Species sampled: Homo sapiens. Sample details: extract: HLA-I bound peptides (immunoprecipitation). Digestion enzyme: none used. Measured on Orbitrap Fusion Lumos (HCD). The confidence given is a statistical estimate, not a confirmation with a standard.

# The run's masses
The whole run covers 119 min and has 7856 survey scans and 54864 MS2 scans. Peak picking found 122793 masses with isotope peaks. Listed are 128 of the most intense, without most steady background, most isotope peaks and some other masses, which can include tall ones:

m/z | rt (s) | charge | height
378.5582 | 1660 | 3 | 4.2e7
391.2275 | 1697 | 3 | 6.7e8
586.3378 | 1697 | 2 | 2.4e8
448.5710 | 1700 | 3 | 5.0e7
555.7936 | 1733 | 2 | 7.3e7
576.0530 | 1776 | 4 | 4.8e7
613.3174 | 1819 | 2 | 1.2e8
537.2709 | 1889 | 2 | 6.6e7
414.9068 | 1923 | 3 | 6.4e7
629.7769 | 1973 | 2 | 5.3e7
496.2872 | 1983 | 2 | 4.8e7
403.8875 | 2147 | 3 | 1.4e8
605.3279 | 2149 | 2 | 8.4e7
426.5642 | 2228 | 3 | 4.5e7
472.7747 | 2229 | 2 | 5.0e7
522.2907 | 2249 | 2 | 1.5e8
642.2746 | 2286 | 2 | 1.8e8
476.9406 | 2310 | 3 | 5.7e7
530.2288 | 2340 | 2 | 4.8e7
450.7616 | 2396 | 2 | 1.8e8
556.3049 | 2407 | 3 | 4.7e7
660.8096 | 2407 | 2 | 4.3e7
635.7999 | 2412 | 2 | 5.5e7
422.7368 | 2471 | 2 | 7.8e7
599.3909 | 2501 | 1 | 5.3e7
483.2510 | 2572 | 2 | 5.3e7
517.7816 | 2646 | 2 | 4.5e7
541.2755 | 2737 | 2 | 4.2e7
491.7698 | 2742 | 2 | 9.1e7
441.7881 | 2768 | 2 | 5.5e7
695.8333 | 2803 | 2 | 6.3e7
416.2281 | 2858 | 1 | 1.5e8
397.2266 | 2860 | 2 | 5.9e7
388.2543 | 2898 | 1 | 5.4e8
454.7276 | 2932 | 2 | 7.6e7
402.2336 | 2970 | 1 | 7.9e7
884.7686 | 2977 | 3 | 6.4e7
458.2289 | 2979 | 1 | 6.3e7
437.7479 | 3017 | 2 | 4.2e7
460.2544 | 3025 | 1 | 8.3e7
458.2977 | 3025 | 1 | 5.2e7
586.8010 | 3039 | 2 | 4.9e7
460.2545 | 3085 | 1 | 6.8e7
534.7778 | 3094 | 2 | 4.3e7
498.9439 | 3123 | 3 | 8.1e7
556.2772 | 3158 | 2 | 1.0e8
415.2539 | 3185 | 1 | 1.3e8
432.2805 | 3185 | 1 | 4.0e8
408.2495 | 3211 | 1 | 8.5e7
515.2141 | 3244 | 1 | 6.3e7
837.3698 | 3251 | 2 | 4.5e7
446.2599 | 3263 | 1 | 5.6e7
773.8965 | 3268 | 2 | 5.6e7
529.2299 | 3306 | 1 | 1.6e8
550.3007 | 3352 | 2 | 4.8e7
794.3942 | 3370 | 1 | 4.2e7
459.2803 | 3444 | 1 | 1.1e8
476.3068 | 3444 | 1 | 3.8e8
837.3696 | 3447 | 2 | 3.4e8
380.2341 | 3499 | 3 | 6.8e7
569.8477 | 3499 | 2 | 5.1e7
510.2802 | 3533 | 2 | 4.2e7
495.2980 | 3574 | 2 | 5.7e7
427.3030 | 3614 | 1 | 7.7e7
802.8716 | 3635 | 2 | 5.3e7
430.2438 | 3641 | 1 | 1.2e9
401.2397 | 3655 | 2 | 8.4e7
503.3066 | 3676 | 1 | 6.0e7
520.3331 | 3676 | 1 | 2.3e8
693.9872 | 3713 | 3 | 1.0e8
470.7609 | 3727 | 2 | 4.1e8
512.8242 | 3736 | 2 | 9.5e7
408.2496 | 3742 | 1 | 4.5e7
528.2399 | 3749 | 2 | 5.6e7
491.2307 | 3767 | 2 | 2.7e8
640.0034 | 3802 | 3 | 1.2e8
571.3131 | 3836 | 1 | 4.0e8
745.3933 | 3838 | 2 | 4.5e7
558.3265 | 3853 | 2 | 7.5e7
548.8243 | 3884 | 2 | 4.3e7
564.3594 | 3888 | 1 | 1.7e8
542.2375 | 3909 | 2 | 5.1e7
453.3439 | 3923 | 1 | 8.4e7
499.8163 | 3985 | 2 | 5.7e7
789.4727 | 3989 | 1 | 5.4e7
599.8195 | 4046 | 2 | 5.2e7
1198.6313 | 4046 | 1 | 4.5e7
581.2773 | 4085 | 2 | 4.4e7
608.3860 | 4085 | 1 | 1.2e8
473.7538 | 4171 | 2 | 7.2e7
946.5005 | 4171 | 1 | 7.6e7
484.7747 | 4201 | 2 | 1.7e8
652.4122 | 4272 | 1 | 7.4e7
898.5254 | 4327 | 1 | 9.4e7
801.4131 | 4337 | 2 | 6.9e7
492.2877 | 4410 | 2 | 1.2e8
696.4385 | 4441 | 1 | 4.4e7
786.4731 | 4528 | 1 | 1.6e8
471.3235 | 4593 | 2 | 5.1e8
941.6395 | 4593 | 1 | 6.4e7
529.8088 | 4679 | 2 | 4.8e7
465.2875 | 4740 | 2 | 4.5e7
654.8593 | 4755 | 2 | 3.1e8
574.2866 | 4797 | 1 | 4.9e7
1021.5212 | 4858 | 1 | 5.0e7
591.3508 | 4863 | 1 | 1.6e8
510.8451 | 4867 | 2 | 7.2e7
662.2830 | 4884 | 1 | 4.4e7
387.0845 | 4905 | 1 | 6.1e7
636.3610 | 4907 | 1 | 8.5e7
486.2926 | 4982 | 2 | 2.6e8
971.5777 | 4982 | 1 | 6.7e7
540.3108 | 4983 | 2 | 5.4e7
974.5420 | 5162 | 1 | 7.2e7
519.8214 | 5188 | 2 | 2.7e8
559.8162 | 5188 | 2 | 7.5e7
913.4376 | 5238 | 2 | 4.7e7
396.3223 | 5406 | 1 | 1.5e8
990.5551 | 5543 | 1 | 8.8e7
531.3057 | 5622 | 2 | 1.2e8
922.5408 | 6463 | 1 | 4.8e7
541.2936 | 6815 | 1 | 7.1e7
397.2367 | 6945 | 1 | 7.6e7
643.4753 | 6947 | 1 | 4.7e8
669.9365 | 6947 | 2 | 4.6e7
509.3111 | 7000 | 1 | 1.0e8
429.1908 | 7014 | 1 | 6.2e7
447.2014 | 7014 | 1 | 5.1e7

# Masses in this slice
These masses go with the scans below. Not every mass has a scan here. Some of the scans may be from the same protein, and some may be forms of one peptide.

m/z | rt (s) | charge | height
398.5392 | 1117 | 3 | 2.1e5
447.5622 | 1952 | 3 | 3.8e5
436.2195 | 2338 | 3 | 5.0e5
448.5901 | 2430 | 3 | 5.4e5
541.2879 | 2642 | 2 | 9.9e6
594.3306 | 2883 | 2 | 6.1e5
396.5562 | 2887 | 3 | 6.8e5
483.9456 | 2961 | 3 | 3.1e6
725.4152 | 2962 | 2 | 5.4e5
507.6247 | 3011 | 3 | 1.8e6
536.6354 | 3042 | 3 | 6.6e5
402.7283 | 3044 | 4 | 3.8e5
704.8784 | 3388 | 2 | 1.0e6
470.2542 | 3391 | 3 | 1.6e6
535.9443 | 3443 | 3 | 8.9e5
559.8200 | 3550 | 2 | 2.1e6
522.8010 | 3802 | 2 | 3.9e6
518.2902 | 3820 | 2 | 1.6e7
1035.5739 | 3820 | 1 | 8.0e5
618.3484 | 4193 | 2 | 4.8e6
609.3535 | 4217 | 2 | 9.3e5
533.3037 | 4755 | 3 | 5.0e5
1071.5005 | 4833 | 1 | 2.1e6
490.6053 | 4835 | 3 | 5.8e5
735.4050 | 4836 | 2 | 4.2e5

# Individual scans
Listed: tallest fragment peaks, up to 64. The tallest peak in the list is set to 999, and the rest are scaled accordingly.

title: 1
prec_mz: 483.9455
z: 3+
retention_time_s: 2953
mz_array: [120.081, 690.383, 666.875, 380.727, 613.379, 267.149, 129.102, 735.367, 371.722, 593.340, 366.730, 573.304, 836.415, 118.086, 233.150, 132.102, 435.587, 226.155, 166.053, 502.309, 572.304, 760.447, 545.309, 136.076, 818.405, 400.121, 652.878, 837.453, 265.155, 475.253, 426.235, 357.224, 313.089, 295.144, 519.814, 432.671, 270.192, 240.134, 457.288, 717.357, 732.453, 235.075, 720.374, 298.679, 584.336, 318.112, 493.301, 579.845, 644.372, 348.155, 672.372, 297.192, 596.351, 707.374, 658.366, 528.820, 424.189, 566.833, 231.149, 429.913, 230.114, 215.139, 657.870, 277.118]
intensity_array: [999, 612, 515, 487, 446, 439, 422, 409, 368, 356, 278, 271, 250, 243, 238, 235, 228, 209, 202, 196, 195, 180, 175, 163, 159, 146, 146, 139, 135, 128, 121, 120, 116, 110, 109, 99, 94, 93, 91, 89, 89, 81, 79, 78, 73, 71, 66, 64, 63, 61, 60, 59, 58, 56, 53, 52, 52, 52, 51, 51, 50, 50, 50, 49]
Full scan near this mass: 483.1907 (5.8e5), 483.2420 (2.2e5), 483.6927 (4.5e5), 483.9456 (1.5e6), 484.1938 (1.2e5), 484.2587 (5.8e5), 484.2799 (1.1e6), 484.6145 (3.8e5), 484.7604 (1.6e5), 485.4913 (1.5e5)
Assigned peaks:
- y1 +V, 118.086
- y2 +F, 265.155
- y6, 690.383
- y7 +F, 837.453
- b2 +RL, 270.192
- b3 +S, 357.224
- b5 +QK, 613.379
- b6 +F, 760.447
- b6^2+, 380.727
- b8^2+ +PK, 493.301
- b9^2+ +A, 528.820
- b11^2+ +EF, 666.875
- y6-18, 672.372
- b5-17, 596.351
- b5-17^2+, 298.679
- b6-18^2+, 371.722
- b9-18^2+, 519.814
- b10-18^2+, 584.336
- b11-18^2+, 657.870
- b11-17^2+, 658.366
- a6, 732.453
- PK internal, 226.155
- EF internal, 277.118
- PKA internal, 297.192
- AEF internal, 348.155
- PKAE internal, 426.235
- PKAEF internal, 573.304
- imm. F, 120.081
Peptide matches:
  RLSQKFPKAEFV - 99%

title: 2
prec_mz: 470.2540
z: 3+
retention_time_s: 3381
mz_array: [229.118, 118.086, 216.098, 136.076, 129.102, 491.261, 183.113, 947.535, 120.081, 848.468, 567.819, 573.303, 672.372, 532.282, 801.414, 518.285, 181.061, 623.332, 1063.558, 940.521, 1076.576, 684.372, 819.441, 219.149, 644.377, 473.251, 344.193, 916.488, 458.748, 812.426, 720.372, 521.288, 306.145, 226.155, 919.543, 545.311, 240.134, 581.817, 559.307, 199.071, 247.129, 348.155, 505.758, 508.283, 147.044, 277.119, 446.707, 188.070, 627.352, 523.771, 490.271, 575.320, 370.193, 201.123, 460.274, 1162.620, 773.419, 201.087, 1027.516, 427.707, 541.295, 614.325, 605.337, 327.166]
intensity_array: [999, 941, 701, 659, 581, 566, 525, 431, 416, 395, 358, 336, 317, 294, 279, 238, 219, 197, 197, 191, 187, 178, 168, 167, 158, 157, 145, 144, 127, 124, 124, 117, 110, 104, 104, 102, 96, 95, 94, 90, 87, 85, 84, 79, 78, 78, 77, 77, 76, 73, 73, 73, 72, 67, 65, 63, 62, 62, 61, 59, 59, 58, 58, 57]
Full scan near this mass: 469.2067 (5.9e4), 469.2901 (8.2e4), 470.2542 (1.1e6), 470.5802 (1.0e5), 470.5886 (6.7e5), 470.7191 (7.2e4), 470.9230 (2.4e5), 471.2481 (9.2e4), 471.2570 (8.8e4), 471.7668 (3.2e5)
Assigned peaks:
- y1 +V, 118.086
- y2 +E, 247.129
- b2 +SQ, 216.098
- b3 +K, 344.193
- b4 +F, 491.261
- b8, 916.488
- b8^2+, 458.748
- b9 +F, 1063.558
- b9^2+, 532.282
- b10 +V, 1162.620
- b10^2+, 581.817
- y2-18, 229.118
- b2-17, 199.071
- b3-17, 327.166
- b4-18, 473.251
- b9-17^2+, 523.771
- b10-17^2+, 573.303
- AE internal, 201.087
- PK internal, 226.155
- EF internal, 277.119
- AEF internal, 348.155
- PKAEFV internal, 672.372
- imm. F, 120.081
Peptide matches:
  SQKFPKAEFVEV - 99%

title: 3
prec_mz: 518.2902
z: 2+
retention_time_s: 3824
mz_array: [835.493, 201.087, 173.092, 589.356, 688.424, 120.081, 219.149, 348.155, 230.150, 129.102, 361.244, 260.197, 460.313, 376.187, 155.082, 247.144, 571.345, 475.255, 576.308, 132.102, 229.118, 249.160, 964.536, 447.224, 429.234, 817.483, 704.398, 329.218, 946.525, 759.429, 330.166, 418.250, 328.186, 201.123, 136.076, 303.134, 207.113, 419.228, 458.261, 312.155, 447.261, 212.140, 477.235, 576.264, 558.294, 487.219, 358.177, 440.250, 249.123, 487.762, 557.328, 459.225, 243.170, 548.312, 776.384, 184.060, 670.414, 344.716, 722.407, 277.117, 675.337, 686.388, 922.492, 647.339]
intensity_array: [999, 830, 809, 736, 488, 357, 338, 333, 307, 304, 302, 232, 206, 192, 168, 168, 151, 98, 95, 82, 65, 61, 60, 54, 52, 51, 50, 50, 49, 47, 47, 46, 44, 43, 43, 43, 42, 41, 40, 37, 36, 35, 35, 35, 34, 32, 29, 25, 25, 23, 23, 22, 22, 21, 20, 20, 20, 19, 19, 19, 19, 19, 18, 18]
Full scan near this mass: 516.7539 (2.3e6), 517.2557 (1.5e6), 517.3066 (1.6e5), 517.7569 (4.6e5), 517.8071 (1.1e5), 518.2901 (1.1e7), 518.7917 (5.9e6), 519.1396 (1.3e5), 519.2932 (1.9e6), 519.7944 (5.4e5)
Assigned peaks:
- y1 +L, 132.102
- y2 +K, 260.197
- y3 +T, 361.244
- y4 +V, 460.313
- y5 +E, 589.356
- y6 +V, 688.424
- y6^2+, 344.716
- y7 +F, 835.493
- y7^2+, 418.250
- y8 +E, 964.536
- b2 +AE, 201.087
- b3 +F, 348.155
- b4 +V, 447.224
- b5 +E, 576.264
- b6 +V, 675.337
- b7 +T, 776.384
- y2-17, 243.170
- y5-18, 571.345
- y6-18, 670.414
- y7-18, 817.483
- y8-18, 946.525
- a2, 173.092
- a4, 419.228
- a6, 647.339
- VT internal, 201.123
- TK-18 internal, 212.140
- FV-28 internal, 219.149
- VE internal, 229.118
- TK internal, 230.150
- FV internal, 247.144
- EF-28 internal, 249.123
- EF internal, 277.117
- EVT-18 internal, 312.155
- VEV internal, 328.186
- VTK internal, 329.218
- EVT internal, 330.166
- EFV-18 internal, 358.177
- EFV internal, 376.187
- VEVT internal, 429.234
- EVTK internal, 458.261
- FVEV internal, 475.255
- imm. F, 120.081
Peptide matches:
  AEFVEVTKL - 99%

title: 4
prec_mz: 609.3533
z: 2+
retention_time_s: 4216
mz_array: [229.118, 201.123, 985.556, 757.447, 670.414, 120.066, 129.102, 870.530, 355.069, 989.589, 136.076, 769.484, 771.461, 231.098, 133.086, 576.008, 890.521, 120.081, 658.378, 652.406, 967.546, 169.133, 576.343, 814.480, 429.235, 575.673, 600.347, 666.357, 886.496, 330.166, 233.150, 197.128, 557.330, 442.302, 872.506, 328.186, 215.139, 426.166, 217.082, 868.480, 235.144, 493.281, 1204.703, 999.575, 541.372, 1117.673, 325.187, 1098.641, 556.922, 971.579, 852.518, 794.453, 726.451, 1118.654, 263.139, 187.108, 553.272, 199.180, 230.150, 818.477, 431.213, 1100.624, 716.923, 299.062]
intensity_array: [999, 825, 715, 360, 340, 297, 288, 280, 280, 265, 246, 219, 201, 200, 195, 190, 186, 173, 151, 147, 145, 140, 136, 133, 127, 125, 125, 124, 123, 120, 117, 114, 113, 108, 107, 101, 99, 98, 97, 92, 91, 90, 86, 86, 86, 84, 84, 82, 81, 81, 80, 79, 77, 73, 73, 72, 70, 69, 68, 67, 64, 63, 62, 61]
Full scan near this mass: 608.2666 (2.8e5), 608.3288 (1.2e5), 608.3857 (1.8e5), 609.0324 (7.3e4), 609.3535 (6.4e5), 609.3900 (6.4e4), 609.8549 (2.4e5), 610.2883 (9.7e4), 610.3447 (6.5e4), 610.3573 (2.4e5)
Assigned peaks:
- y1 +T, 120.066
- y2 +L, 233.150
- y8, 890.521
- y9 +V, 989.589
- b2 +VE, 229.118
- b3 +V, 328.186
- b4 +T, 429.235
- b5 +K, 557.330
- b6 +L, 670.414
- b7 +V, 769.484
- b8 +T, 870.530
- b9 +D, 985.556
- b9^2+, 493.281
- b10 +L, 1098.641
- y2-18, 215.139
- y3-18, 330.166
- y4-18, 431.213
- y7-18, 771.461
- y8-18, 872.506
- y9-18, 971.579
- y10-18, 1100.624
- b6-18, 652.406
- b8-18, 852.518
- b9-18, 967.546
- a2, 201.123
- p-18^2+, 600.347
- TD internal, 217.082
- TK internal, 230.150
- VTKL internal, 442.302
Peptide matches:
  VEVTKLVTDLT - 99%
Likely interfering peptide: VPPVQVSPLIKLGRYSA, charge 3, m/z 608.70; its peaks: b2 197.128, y5 553.272, y6 666.357, y7 794.453, y10 1117.673, y11 1204.703

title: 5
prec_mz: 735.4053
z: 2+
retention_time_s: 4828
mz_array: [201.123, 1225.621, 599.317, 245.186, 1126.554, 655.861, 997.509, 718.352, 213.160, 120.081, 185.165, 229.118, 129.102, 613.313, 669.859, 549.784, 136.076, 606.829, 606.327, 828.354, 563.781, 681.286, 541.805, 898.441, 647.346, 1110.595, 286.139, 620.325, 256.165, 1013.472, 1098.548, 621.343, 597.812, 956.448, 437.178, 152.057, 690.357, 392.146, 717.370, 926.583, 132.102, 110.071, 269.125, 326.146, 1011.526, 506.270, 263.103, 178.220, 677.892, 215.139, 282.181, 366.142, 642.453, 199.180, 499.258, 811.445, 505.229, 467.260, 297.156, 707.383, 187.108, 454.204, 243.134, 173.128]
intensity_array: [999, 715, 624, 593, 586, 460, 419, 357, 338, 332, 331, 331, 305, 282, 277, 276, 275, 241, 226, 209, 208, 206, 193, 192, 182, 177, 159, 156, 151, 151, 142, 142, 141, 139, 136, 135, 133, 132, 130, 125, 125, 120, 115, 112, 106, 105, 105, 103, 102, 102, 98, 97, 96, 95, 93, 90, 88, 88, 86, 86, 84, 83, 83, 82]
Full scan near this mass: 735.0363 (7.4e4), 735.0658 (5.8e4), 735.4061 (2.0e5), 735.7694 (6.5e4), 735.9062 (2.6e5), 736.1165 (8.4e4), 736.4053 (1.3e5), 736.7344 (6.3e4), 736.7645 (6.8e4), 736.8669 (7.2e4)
Assigned peaks:
- y1 +I, 132.102
- y2 +L, 245.186
- y6, 642.453
- y8 +HF, 926.583
- y11^2+ +GEE, 621.343
- y12^2+ +L, 677.892
- b2 +DL, 229.118
- b3 +G, 286.139
- b6 +EEH, 681.286
- b7 +F, 828.354
- b8 +K, 956.448
- b9 +G, 1013.472
- b10 +L, 1126.554
- b10^2+, 563.781
- b11 +V, 1225.621
- b11^2+, 613.313
- b12^2+ +L, 669.859
- a2, 201.123
- LV-28 internal, 185.165
- LV internal, 213.160
- imm. H, 110.071
- imm. F, 120.081
Peptide matches:
  DLGEEHFKGLVLI - 99%

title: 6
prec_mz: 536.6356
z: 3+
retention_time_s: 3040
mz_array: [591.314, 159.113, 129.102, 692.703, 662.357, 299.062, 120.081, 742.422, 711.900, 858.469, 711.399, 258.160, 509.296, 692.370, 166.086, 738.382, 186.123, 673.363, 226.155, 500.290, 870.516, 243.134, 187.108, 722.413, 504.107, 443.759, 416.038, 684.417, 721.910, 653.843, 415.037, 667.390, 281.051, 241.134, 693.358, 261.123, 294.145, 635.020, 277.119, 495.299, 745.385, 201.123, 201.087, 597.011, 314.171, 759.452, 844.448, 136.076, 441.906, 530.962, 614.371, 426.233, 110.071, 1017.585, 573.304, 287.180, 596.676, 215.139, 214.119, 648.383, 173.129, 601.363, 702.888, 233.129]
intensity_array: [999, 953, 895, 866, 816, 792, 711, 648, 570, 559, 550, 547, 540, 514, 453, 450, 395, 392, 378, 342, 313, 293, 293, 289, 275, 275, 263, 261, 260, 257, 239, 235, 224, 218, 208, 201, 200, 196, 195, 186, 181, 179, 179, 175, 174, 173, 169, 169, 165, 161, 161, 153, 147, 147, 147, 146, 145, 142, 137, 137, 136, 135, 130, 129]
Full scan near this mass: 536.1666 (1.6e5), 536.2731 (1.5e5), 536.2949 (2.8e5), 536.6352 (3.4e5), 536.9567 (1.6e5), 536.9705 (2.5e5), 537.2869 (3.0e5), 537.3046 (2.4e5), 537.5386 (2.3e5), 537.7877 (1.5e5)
Assigned peaks:
- y1 +F, 166.086
- y5, 591.314
- y6 +F, 738.382
- y12^2+, 711.399
- b2 +SV, 187.108
- b7, 742.422
- b8 +K, 870.516
- b9 +F, 1017.585
- b9^2+, 509.296
- b13^2+, 721.910
- y2-18, 277.119
- y5-18, 573.304
- y12-17^2+, 702.888
- b9-18^2+, 500.290
- b12-18^2+, 648.383
- a2, 159.113
- p-17^3+, 530.962
- PKAE internal, 426.233
- imm. F, 120.081
- y12^2+ iso1, 711.900
- b13^2+ iso1, 722.413
Peptide matches:
  SVARLSQKFPKAEF - 90%

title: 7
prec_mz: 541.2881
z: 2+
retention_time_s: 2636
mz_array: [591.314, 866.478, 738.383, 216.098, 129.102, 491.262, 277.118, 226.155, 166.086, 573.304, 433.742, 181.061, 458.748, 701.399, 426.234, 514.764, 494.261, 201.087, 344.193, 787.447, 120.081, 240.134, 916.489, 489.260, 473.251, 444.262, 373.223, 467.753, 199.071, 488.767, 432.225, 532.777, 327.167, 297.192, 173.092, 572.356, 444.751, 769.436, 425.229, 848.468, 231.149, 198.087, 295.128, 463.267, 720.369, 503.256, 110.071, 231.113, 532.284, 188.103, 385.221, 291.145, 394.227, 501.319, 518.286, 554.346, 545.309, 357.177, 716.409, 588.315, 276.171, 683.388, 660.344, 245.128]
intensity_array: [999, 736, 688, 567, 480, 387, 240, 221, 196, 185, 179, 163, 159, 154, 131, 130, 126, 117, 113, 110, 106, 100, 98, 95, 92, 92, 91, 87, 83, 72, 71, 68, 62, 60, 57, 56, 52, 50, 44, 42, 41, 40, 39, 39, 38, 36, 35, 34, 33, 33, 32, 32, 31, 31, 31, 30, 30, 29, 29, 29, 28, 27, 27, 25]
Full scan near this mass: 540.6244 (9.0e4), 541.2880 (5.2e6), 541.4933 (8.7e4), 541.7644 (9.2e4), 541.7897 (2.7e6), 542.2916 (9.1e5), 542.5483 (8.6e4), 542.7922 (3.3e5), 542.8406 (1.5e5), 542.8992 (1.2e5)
Compared with scan 2, the neutral mass is about 327.18 Da lighter. Shared peaks include scan 2's b2, b3, b4, b8 and b8^2+.
Assigned peaks:
- y1 +F, 166.086
- y2 +E, 295.128
- y4 +KA, 494.261
- y5 +P, 591.314
- y6 +F, 738.383
- y7 +K, 866.478
- y7^2+, 433.742
- b2 +SQ, 216.098
- b3 +K, 344.193
- b4 +F, 491.262
- b5 +P, 588.315
- b6 +K, 716.409
- b7 +A, 787.447
- b7^2+, 394.227
- b8 +E, 916.489
- b8^2+, 458.748
- y2-18, 277.118
- y5-18, 573.304
- y6-18, 720.369
- y7-18, 848.468
- y7-17^2+, 425.229
- y8-18^2+, 488.767
- y8-17^2+, 489.260
- b2-18, 198.087
- b2-17, 199.071
- b3-17, 327.167
- b4-18, 473.251
- b7-18, 769.436
- b7-18^2+, 385.221
- a2, 188.103
- a4, 463.267
- p-18^2+, 532.284
- p-17^2+, 532.777
- AE-28 internal, 173.092
- AE internal, 201.087
- PK internal, 226.155
- FP internal, 245.128
- KF internal, 276.171
- PKA internal, 297.192
- KFP internal, 373.223
- PKAE internal, 426.234
- FPKA internal, 444.262
- KFPK internal, 501.319
- imm. F, 120.081
Peptide matches:
  SQKFPKAEF - 99%

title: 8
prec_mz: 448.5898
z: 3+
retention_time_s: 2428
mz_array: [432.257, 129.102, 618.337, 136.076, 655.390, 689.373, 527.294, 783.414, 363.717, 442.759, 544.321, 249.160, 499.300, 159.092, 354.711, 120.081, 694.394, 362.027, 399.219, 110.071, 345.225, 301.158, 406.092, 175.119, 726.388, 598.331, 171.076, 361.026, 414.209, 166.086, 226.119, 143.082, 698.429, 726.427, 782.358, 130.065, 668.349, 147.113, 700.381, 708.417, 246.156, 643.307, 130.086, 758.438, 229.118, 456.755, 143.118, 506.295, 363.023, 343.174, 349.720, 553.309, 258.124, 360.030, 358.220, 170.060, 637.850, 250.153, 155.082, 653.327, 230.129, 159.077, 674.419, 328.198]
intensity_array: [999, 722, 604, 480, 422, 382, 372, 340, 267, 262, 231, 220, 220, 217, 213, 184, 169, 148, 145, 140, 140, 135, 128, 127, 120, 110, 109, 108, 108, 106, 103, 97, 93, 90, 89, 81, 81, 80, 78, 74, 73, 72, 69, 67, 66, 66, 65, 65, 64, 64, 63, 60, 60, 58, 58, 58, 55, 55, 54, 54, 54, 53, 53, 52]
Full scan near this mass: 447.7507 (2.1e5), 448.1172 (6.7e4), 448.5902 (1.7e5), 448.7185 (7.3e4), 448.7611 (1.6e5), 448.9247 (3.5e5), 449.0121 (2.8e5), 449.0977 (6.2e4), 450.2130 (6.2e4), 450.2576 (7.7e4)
Assigned peaks:
- y1 +R, 175.119
- y2 +A, 246.156
- y3 +V, 345.225
- y4 +S, 432.257
- y5 +W, 618.337
- y6 +A, 689.373
- b3 +GER, 343.174
- b4 +A, 414.209
- b5 +L, 527.294
- b6 +K, 655.390
- b6^2+, 328.198
- b7 +A, 726.427
- b7^2+, 363.717
- b8^2+ +W, 456.755
- y5-17^2+, 301.158
- b7-18, 708.417
- b7-18^2+, 354.711
- a2, 159.077
- a5, 499.300
- a7, 698.429
- AW-28 internal, 230.129
- AW internal, 258.124
- imm. W, 159.092
Peptide matches:
  GERALKAWSVAR - 99%

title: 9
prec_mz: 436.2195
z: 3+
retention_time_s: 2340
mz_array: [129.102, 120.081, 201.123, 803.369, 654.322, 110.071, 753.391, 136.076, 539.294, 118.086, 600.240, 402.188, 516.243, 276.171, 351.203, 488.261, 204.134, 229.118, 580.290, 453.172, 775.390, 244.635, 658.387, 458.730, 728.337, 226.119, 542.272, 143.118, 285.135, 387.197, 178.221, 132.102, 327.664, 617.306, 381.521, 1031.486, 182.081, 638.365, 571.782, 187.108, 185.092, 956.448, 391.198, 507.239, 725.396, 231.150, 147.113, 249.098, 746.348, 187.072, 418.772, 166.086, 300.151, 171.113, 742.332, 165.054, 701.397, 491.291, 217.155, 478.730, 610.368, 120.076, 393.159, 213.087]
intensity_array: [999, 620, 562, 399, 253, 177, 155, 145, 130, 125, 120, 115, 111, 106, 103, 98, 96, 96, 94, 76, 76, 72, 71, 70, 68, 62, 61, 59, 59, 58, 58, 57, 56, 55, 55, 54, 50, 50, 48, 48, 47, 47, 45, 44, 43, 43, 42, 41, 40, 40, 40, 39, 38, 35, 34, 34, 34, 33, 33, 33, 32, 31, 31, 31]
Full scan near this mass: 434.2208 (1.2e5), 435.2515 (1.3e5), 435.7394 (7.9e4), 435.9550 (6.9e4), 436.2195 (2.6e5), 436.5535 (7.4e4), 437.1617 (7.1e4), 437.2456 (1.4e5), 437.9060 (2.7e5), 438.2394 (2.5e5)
Assigned peaks:
- y2 +KG, 204.134
- y3 +F, 351.203
- y4 +H, 488.261
- y4^2+, 244.635
- y5 +E, 617.306
- y6 +E, 746.348
- y7 +G, 803.369
- y7^2+, 402.188
- y8^2+ +L, 458.730
- y9 +D, 1031.486
- y9^2+, 516.243
- y10^2+ +K, 580.290
- y10^3+, 387.197
- b2 +FK, 276.171
- b3 +D, 391.198
- b8, 956.448
- b8^2+, 478.730
- y2-17, 187.108
- y5-18^2+, 300.151
- y6-18, 728.337
- y9-18^2+, 507.239
- y10-17^2+, 571.782
- GEEH internal, 453.172
- EHFK internal, 542.272
- imm. H, 110.071
- imm. F, 120.081
Peptide matches:
  FKDLGEEHFKG - 99%

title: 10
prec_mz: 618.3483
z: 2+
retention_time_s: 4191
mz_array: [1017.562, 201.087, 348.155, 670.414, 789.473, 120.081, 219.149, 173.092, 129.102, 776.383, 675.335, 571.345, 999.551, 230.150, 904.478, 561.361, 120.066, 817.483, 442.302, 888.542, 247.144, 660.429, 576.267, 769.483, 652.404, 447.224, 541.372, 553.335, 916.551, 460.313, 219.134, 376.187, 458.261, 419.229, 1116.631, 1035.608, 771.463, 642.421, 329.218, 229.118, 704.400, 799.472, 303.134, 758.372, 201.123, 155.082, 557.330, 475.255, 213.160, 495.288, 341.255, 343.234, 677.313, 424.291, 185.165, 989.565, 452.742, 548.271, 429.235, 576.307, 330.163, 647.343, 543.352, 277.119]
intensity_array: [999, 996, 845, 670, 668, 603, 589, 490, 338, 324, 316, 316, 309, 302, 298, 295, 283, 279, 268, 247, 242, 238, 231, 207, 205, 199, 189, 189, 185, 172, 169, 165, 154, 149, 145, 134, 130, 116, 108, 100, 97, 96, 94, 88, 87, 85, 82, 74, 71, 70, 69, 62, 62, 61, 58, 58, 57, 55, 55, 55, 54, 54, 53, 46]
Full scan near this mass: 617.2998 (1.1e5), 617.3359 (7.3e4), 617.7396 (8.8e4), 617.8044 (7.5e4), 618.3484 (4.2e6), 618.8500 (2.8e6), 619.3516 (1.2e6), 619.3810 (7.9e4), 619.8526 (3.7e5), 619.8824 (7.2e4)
Against scan 3, the neutral mass is about 200.12 Da heavier. The peaks in common include scan 3's b2, b3, b4, b5, b6 and b7. Shifted by that mass: that scan's y2 to 460.313 (y4 here), y3 to 561.361 (y5 here), y4 to 660.429 (y6 here), y5 to 789.473 (y7 here), y6 to 888.542 (y8 here).
Assigned peaks:
- y1 +T, 120.066
- y2 +V, 219.134
- y4 +KL, 460.313
- y5 +T, 561.361
- y6 +V, 660.429
- y7 +E, 789.473
- y8 +V, 888.542
- y9 +F, 1035.608
- b2 +AE, 201.087
- b3 +F, 348.155
- b4 +V, 447.224
- b5 +E, 576.267
- b6 +V, 675.335
- b7 +T, 776.383
- b8 +K, 904.478
- b8^2+, 452.742
- b9 +L, 1017.562
- b10 +V, 1116.631
- y2-18, 201.123
- y4-18, 442.302
- y5-18, 543.352
- y6-18, 642.421
- y7-18, 771.463
- b7-18, 758.372
- b9-18, 999.551
- a2, 173.092
- a4, 419.229
- a5, 548.271
- a6, 647.343
- a9, 989.565
- LV-28 internal, 185.165
- LV internal, 213.160
- FV-28 internal, 219.149
- VE internal, 229.118
- TK internal, 230.150
- FV internal, 247.144
- EF internal, 277.119
- VTK internal, 329.218
- EVT internal, 330.163
- KLV internal, 341.255
- TKL internal, 343.234
- EFV internal, 376.187
- VEVT internal, 429.235
- EVTK internal, 458.261
- FVEV internal, 475.255
- imm. F, 120.081
Peptide matches:
  AEFVEVTKLVT - 99%

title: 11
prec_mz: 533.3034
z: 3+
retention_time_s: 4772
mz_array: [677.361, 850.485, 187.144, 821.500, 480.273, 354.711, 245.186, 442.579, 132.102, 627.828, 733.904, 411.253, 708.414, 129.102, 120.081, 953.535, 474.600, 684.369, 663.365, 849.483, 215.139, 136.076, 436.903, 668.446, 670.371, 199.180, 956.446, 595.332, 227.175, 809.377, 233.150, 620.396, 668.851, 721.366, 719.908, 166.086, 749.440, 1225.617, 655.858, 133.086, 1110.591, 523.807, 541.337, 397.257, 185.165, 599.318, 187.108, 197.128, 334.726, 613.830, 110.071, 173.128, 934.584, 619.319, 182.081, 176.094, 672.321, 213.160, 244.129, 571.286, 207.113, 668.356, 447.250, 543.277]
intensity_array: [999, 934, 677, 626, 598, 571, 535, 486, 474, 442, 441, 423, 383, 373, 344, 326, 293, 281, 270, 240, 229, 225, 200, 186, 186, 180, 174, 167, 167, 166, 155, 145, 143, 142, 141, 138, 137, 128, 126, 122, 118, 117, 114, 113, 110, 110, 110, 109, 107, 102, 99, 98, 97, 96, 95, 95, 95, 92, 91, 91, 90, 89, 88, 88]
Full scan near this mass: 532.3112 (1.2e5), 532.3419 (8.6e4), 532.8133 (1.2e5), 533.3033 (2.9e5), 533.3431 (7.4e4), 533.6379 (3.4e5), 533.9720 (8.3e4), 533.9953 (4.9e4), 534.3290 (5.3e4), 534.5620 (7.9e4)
Against scan 5, the neutral mass is about 128.09 Da heavier. Recurring here: scan 5's y1 and y2. Moved by the same mass, divided by the ion's charge: that scan's b6 to 809.377 (b7 here), b7 to 956.446 (b8 here), b10^2+ to 627.828 (b11^2+ here), b11^2+ to 677.361 (b12^2+ here), b12^2+ to 733.904 (b13^2+ here).
Assigned peaks:
- y1 +I, 132.102
- y2 +L, 245.186
- b2 +KD, 244.129
- b5 +LGE, 543.277
- b6 +E, 672.321
- b7 +H, 809.377
- b8 +F, 956.446
- b10^2+ +KG, 571.286
- b11^2+ +L, 627.828
- b12^2+ +V, 677.361
- b13^2+ +L, 733.904
- y2-18, 227.175
- b11-17^2+, 619.319
- b12-18^2+, 668.356
- b12-17^2+, 668.851
- imm. H, 110.071
- imm. F, 120.081
Peptide matches:
  KDLGEEHFKGLVLI - 99%

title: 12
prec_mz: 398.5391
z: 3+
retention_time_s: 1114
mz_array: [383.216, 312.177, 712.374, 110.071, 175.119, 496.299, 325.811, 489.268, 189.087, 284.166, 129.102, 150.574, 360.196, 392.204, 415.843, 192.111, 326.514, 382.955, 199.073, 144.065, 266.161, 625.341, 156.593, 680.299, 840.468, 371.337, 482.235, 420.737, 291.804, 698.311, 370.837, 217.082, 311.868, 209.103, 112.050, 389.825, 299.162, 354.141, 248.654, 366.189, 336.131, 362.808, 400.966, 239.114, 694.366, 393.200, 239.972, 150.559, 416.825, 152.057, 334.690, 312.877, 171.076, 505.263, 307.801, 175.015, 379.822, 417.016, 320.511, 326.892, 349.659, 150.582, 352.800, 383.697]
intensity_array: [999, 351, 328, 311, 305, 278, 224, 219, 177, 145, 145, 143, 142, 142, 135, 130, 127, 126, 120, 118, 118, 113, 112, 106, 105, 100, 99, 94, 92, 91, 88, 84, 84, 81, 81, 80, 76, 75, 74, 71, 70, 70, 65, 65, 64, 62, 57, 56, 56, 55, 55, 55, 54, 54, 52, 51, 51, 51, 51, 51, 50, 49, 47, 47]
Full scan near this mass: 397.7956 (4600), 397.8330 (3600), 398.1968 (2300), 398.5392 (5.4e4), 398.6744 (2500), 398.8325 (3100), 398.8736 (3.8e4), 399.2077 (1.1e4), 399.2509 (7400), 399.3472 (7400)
Assigned peaks:
- y1 +R, 175.119
- y2 +H, 312.177
- y2^2+, 156.593
- y3 +A, 383.216
- y3^2+, 192.111
- y4 +I, 496.299
- y4^2+, 248.654
- y5 +E, 625.341
- y6 +S, 712.374
- y7 +K, 840.468
- y7^2+, 420.737
- y8^2+ +H, 489.268
- y8^3+, 326.514
- y9^3+ +T, 360.196
- b2 +DT, 217.082
- b3 +H, 354.141
- b4 +K, 482.235
- b6 +SE, 698.311
- b6^2+, 349.659
- y3-17, 366.189
- y6-18, 694.366
- b2-18, 199.073
- b3-18, 336.131
- b6-18, 680.299
- a2, 189.087
- AH internal, 209.103
- TH internal, 239.114
- HK internal, 266.161
- imm. H, 110.071
Peptide matches:
  DTHKSEIAHR - 99%

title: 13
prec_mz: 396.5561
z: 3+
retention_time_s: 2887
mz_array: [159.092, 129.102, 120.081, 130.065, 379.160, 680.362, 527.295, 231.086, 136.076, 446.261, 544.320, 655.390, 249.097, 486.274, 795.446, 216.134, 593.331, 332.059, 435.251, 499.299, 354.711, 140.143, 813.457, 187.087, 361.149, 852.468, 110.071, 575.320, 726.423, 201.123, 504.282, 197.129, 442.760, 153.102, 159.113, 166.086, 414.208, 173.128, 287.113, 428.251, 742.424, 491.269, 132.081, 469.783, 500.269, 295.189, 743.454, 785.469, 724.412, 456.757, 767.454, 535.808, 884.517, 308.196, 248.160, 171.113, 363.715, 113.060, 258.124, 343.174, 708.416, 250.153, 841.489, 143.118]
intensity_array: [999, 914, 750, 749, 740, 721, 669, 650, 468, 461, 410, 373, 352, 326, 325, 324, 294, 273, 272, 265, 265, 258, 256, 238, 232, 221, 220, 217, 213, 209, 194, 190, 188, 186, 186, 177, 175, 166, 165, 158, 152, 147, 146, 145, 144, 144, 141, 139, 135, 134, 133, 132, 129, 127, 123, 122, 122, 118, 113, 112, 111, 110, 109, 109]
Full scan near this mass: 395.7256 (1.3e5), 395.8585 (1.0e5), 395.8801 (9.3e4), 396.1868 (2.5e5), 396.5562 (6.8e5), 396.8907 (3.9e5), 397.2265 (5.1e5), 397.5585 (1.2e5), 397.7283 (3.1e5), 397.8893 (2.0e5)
Against scan 8, the neutral mass is about 156.10 Da lighter. The peaks in common include that scan's b3, b4, b5, b6, b7, b7^2+ and b8^2+.
Assigned peaks:
- b3 +GER, 343.174
- b4 +A, 414.208
- b5 +L, 527.295
- b6 +K, 655.390
- b7 +A, 726.423
- b7^2+, 363.715
- b8^2+ +W, 456.757
- b9^2+ +S, 500.269
- y2-18, 171.113
- b7-18, 708.416
- b7-18^2+, 354.711
- b9-18^2+, 491.269
- a5, 499.299
- imm. W, 159.092
Peptide matches:
  GERALKAWSVA - 99%

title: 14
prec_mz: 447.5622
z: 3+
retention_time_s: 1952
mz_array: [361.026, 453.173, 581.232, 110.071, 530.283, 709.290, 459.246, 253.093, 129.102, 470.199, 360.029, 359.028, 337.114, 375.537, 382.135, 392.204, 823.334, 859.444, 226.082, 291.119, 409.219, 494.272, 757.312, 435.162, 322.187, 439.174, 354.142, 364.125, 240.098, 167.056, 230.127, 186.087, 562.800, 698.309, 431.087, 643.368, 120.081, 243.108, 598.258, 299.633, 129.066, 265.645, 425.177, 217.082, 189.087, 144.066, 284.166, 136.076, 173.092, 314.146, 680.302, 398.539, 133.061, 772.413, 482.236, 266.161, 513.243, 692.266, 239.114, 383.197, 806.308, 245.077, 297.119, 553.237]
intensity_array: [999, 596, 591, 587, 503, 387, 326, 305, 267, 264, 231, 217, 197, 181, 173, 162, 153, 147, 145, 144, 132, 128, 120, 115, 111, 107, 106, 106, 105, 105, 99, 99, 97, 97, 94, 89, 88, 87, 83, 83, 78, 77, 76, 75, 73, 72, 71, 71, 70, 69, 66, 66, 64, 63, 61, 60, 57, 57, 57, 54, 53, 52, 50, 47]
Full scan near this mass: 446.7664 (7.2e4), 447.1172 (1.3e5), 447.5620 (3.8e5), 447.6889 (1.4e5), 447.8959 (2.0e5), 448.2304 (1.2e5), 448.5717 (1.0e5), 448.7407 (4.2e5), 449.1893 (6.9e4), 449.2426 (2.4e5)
Against scan 12, this peptide measures about 147.07 Da heavier. The peaks in common include scan 12's b2, b3, b4 and b6. Moved by the same mass, divided by the ion's charge: scan 12's y1 to 322.187 (y2 here), y2 to 459.246 (y3 here), y2^2+ to 230.127 (y3^2+ here), y3 to 530.283 (y4 here), y3^2+ to 265.645 (y4^2+ here).
Assigned peaks:
- y2 +RF, 322.187
- y3 +H, 459.246
- y3^2+, 230.127
- y4 +A, 530.283
- y4^2+, 265.645
- y5 +I, 643.368
- y6 +E, 772.413
- y7 +S, 859.444
- y8^2+ +K, 494.272
- y9^2+ +H, 562.800
- y9^3+, 375.537
- y10^3+ +T, 409.219
- b2 +DT, 217.082
- b3 +H, 354.142
- b4 +K, 482.236
- b6 +SE, 698.309
- b6-18, 680.302
- a2, 189.087
- imm. H, 110.071
- imm. F, 120.081
Peptide matches:
  DTHKSEIAHRF - 99%

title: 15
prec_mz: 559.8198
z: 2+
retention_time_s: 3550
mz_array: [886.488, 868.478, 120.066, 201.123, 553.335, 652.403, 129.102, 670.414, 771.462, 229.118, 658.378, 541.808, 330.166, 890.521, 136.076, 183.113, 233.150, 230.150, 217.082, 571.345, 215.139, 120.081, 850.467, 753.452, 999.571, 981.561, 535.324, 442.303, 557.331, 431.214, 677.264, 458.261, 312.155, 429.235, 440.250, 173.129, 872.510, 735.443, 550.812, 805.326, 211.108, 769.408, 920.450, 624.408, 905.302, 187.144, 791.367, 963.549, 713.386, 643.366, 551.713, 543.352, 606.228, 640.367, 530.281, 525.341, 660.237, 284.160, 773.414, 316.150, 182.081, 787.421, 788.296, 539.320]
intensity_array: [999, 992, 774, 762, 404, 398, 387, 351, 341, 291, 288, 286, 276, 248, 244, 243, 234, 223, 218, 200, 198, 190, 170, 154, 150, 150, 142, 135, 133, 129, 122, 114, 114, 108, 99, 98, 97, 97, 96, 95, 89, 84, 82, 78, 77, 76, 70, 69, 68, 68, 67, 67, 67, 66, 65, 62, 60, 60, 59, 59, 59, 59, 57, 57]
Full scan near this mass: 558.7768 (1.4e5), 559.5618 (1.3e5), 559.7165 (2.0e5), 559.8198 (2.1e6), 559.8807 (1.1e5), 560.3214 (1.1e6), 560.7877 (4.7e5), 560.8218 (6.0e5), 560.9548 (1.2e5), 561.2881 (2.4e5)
Against scan 4, the neutral mass is about 99.07 Da lighter. Recurring here: that scan's y1, y2 and y8. Shifted by that mass: that scan's b3 to 229.118 (b2 here), b4 to 330.166 (b3 here), b5 to 458.261 (b4 here), b6 to 571.345 (b5 here), b7 to 670.414 (b6 here).
Assigned peaks:
- y1 +T, 120.066
- y2 +L, 233.150
- y8, 890.521
- b2 +EV, 229.118
- b3 +T, 330.166
- b4 +K, 458.261
- b5 +L, 571.345
- b6 +V, 670.414
- b7 +T, 771.462
- b8 +D, 886.488
- b9 +L, 999.571
- y2-18, 215.139
- y4-18, 431.214
- y5-18, 530.281
- y6-18, 643.366
- y8-18, 872.510
- b2-18, 211.108
- b3-18, 312.155
- b4-18, 440.250
- b5-18, 553.335
- b6-18, 652.403
- b7-18, 753.452
- b8-18, 868.478
- b9-18, 981.561
- a2, 201.123
- a5, 543.352
- p-18^2+, 550.812
- TD internal, 217.082
- TK internal, 230.150
- VTD internal, 316.150
- LVTD internal, 429.235
- VTKL internal, 442.303
Peptide matches:
  EVTKLVTDLT - 99%

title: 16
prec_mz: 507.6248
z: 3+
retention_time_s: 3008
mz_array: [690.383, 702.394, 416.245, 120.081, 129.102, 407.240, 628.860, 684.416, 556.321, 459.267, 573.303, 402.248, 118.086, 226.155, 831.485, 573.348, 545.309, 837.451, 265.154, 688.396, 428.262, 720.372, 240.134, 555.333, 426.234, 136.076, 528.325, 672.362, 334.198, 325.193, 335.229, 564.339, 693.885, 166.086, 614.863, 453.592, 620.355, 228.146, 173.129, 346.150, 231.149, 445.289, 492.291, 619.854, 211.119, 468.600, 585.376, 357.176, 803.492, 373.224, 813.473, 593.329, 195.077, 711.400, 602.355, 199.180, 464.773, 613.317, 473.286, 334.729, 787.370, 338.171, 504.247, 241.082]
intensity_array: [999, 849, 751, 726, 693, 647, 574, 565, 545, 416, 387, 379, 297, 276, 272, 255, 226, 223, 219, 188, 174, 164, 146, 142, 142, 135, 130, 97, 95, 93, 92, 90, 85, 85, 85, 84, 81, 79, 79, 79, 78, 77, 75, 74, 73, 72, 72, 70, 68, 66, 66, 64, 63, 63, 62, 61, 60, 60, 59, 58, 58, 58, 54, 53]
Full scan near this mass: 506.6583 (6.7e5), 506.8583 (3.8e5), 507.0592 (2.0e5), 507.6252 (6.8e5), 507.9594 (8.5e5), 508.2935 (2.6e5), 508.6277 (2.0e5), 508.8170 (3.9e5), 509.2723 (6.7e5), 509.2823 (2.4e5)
Compared with scan 1, this peptide measures about 71.04 Da heavier. Shared peaks include that scan's y1, y2, y6 and y7. Shifted by that mass, divided by the ion's charge: that scan's b3 to 428.262 (b4 here), b5 to 684.416 (b6 here), b6 to 831.485 (b7 here), b6^2+ to 416.245 (b7^2+ here), b9^2+ to 564.339 (b10^2+ here).
Assigned peaks:
- y1 +V, 118.086
- y2 +F, 265.154
- y5 +KAE, 593.329
- y6 +P, 690.383
- y7 +F, 837.451
- b2 +AR, 228.146
- b4 +LS, 428.262
- b5 +Q, 556.321
- b6 +K, 684.416
- b7 +F, 831.485
- b7^2+, 416.245
- b8^2+ +P, 464.773
- b10^2+ +KA, 564.339
- b11^2+ +E, 628.860
- b12^2+ +F, 702.394
- b2-17, 211.119
- b6-17^2+, 334.198
- b7-18, 813.473
- b7-18^2+, 407.240
- b10-18^2+, 555.333
- b11-18^2+, 619.854
- b12-17^2+, 693.885
- a5, 528.325
- a7, 803.492
- PK internal, 226.155
- KFP internal, 373.224
- PKAE internal, 426.234
- PKAEF internal, 573.303
- imm. F, 120.081
- b11-18^2+ iso1, 620.355
Peptide matches:
  ARLSQKFPKAEFV - 99%

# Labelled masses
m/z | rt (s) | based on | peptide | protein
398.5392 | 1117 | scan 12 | DTHKSEIAHR | ALB of Bos taurus, a contaminant
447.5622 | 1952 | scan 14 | DTHKSEIAHRF | ALB of Bos taurus, a contaminant
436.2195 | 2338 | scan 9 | FKDLGEEHFKG | ALB of Bos taurus, a contaminant
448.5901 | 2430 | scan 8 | GERALKAWSVAR | ALB of Bos taurus, a contaminant
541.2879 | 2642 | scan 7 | SQKFPKAEF | ALB of Bos taurus, a contaminant
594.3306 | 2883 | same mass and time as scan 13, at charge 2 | GERALKAWSVA | ALB of Bos taurus, a contaminant
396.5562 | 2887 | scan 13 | GERALKAWSVA | ALB of Bos taurus, a contaminant
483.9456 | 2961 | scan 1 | RLSQKFPKAEFV | ALB of Bos taurus, a contaminant
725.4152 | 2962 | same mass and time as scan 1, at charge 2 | RLSQKFPKAEFV | ALB of Bos taurus, a contaminant
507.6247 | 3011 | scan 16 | ARLSQKFPKAEFV | ALB of Bos taurus, a contaminant
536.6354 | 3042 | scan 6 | SVARLSQKFPKAEF | ALB of Bos taurus, a contaminant
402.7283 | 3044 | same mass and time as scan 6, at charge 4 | SVARLSQKFPKAEF | ALB of Bos taurus, a contaminant
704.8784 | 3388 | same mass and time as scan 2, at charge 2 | SQKFPKAEFVEV | ALB of Bos taurus, a contaminant
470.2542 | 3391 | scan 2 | SQKFPKAEFVEV | ALB of Bos taurus, a contaminant
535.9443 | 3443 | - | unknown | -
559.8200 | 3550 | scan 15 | EVTKLVTDLT | ALB of Bos taurus, a contaminant
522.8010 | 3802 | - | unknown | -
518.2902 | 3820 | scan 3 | AEFVEVTKL | ALB of Bos taurus, a contaminant
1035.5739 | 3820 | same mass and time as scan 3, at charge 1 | AEFVEVTKL | ALB of Bos taurus, a contaminant
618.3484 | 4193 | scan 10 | AEFVEVTKLVT | ALB of Bos taurus, a contaminant
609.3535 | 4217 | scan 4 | VEVTKLVTDLT | ALB of Bos taurus, a contaminant
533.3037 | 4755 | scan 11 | KDLGEEHFKGLVLI | ALB of Bos taurus, a contaminant
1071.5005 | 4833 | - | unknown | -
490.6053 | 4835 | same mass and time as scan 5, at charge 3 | DLGEEHFKGLVLI | ALB of Bos taurus, a contaminant
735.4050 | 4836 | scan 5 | DLGEEHFKGLVLI | ALB of Bos taurus, a contaminant

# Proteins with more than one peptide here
- Scans 1, 2, 3, 4, 5, 6, 7, 8, 9, 10, 11, 12, 13, 14, 15 and 16: 16 peptides of Albumin (ALB, P02769, Bos taurus), a common contaminant. These scans cover residues 25-49 and 230-262 of its 607 residues.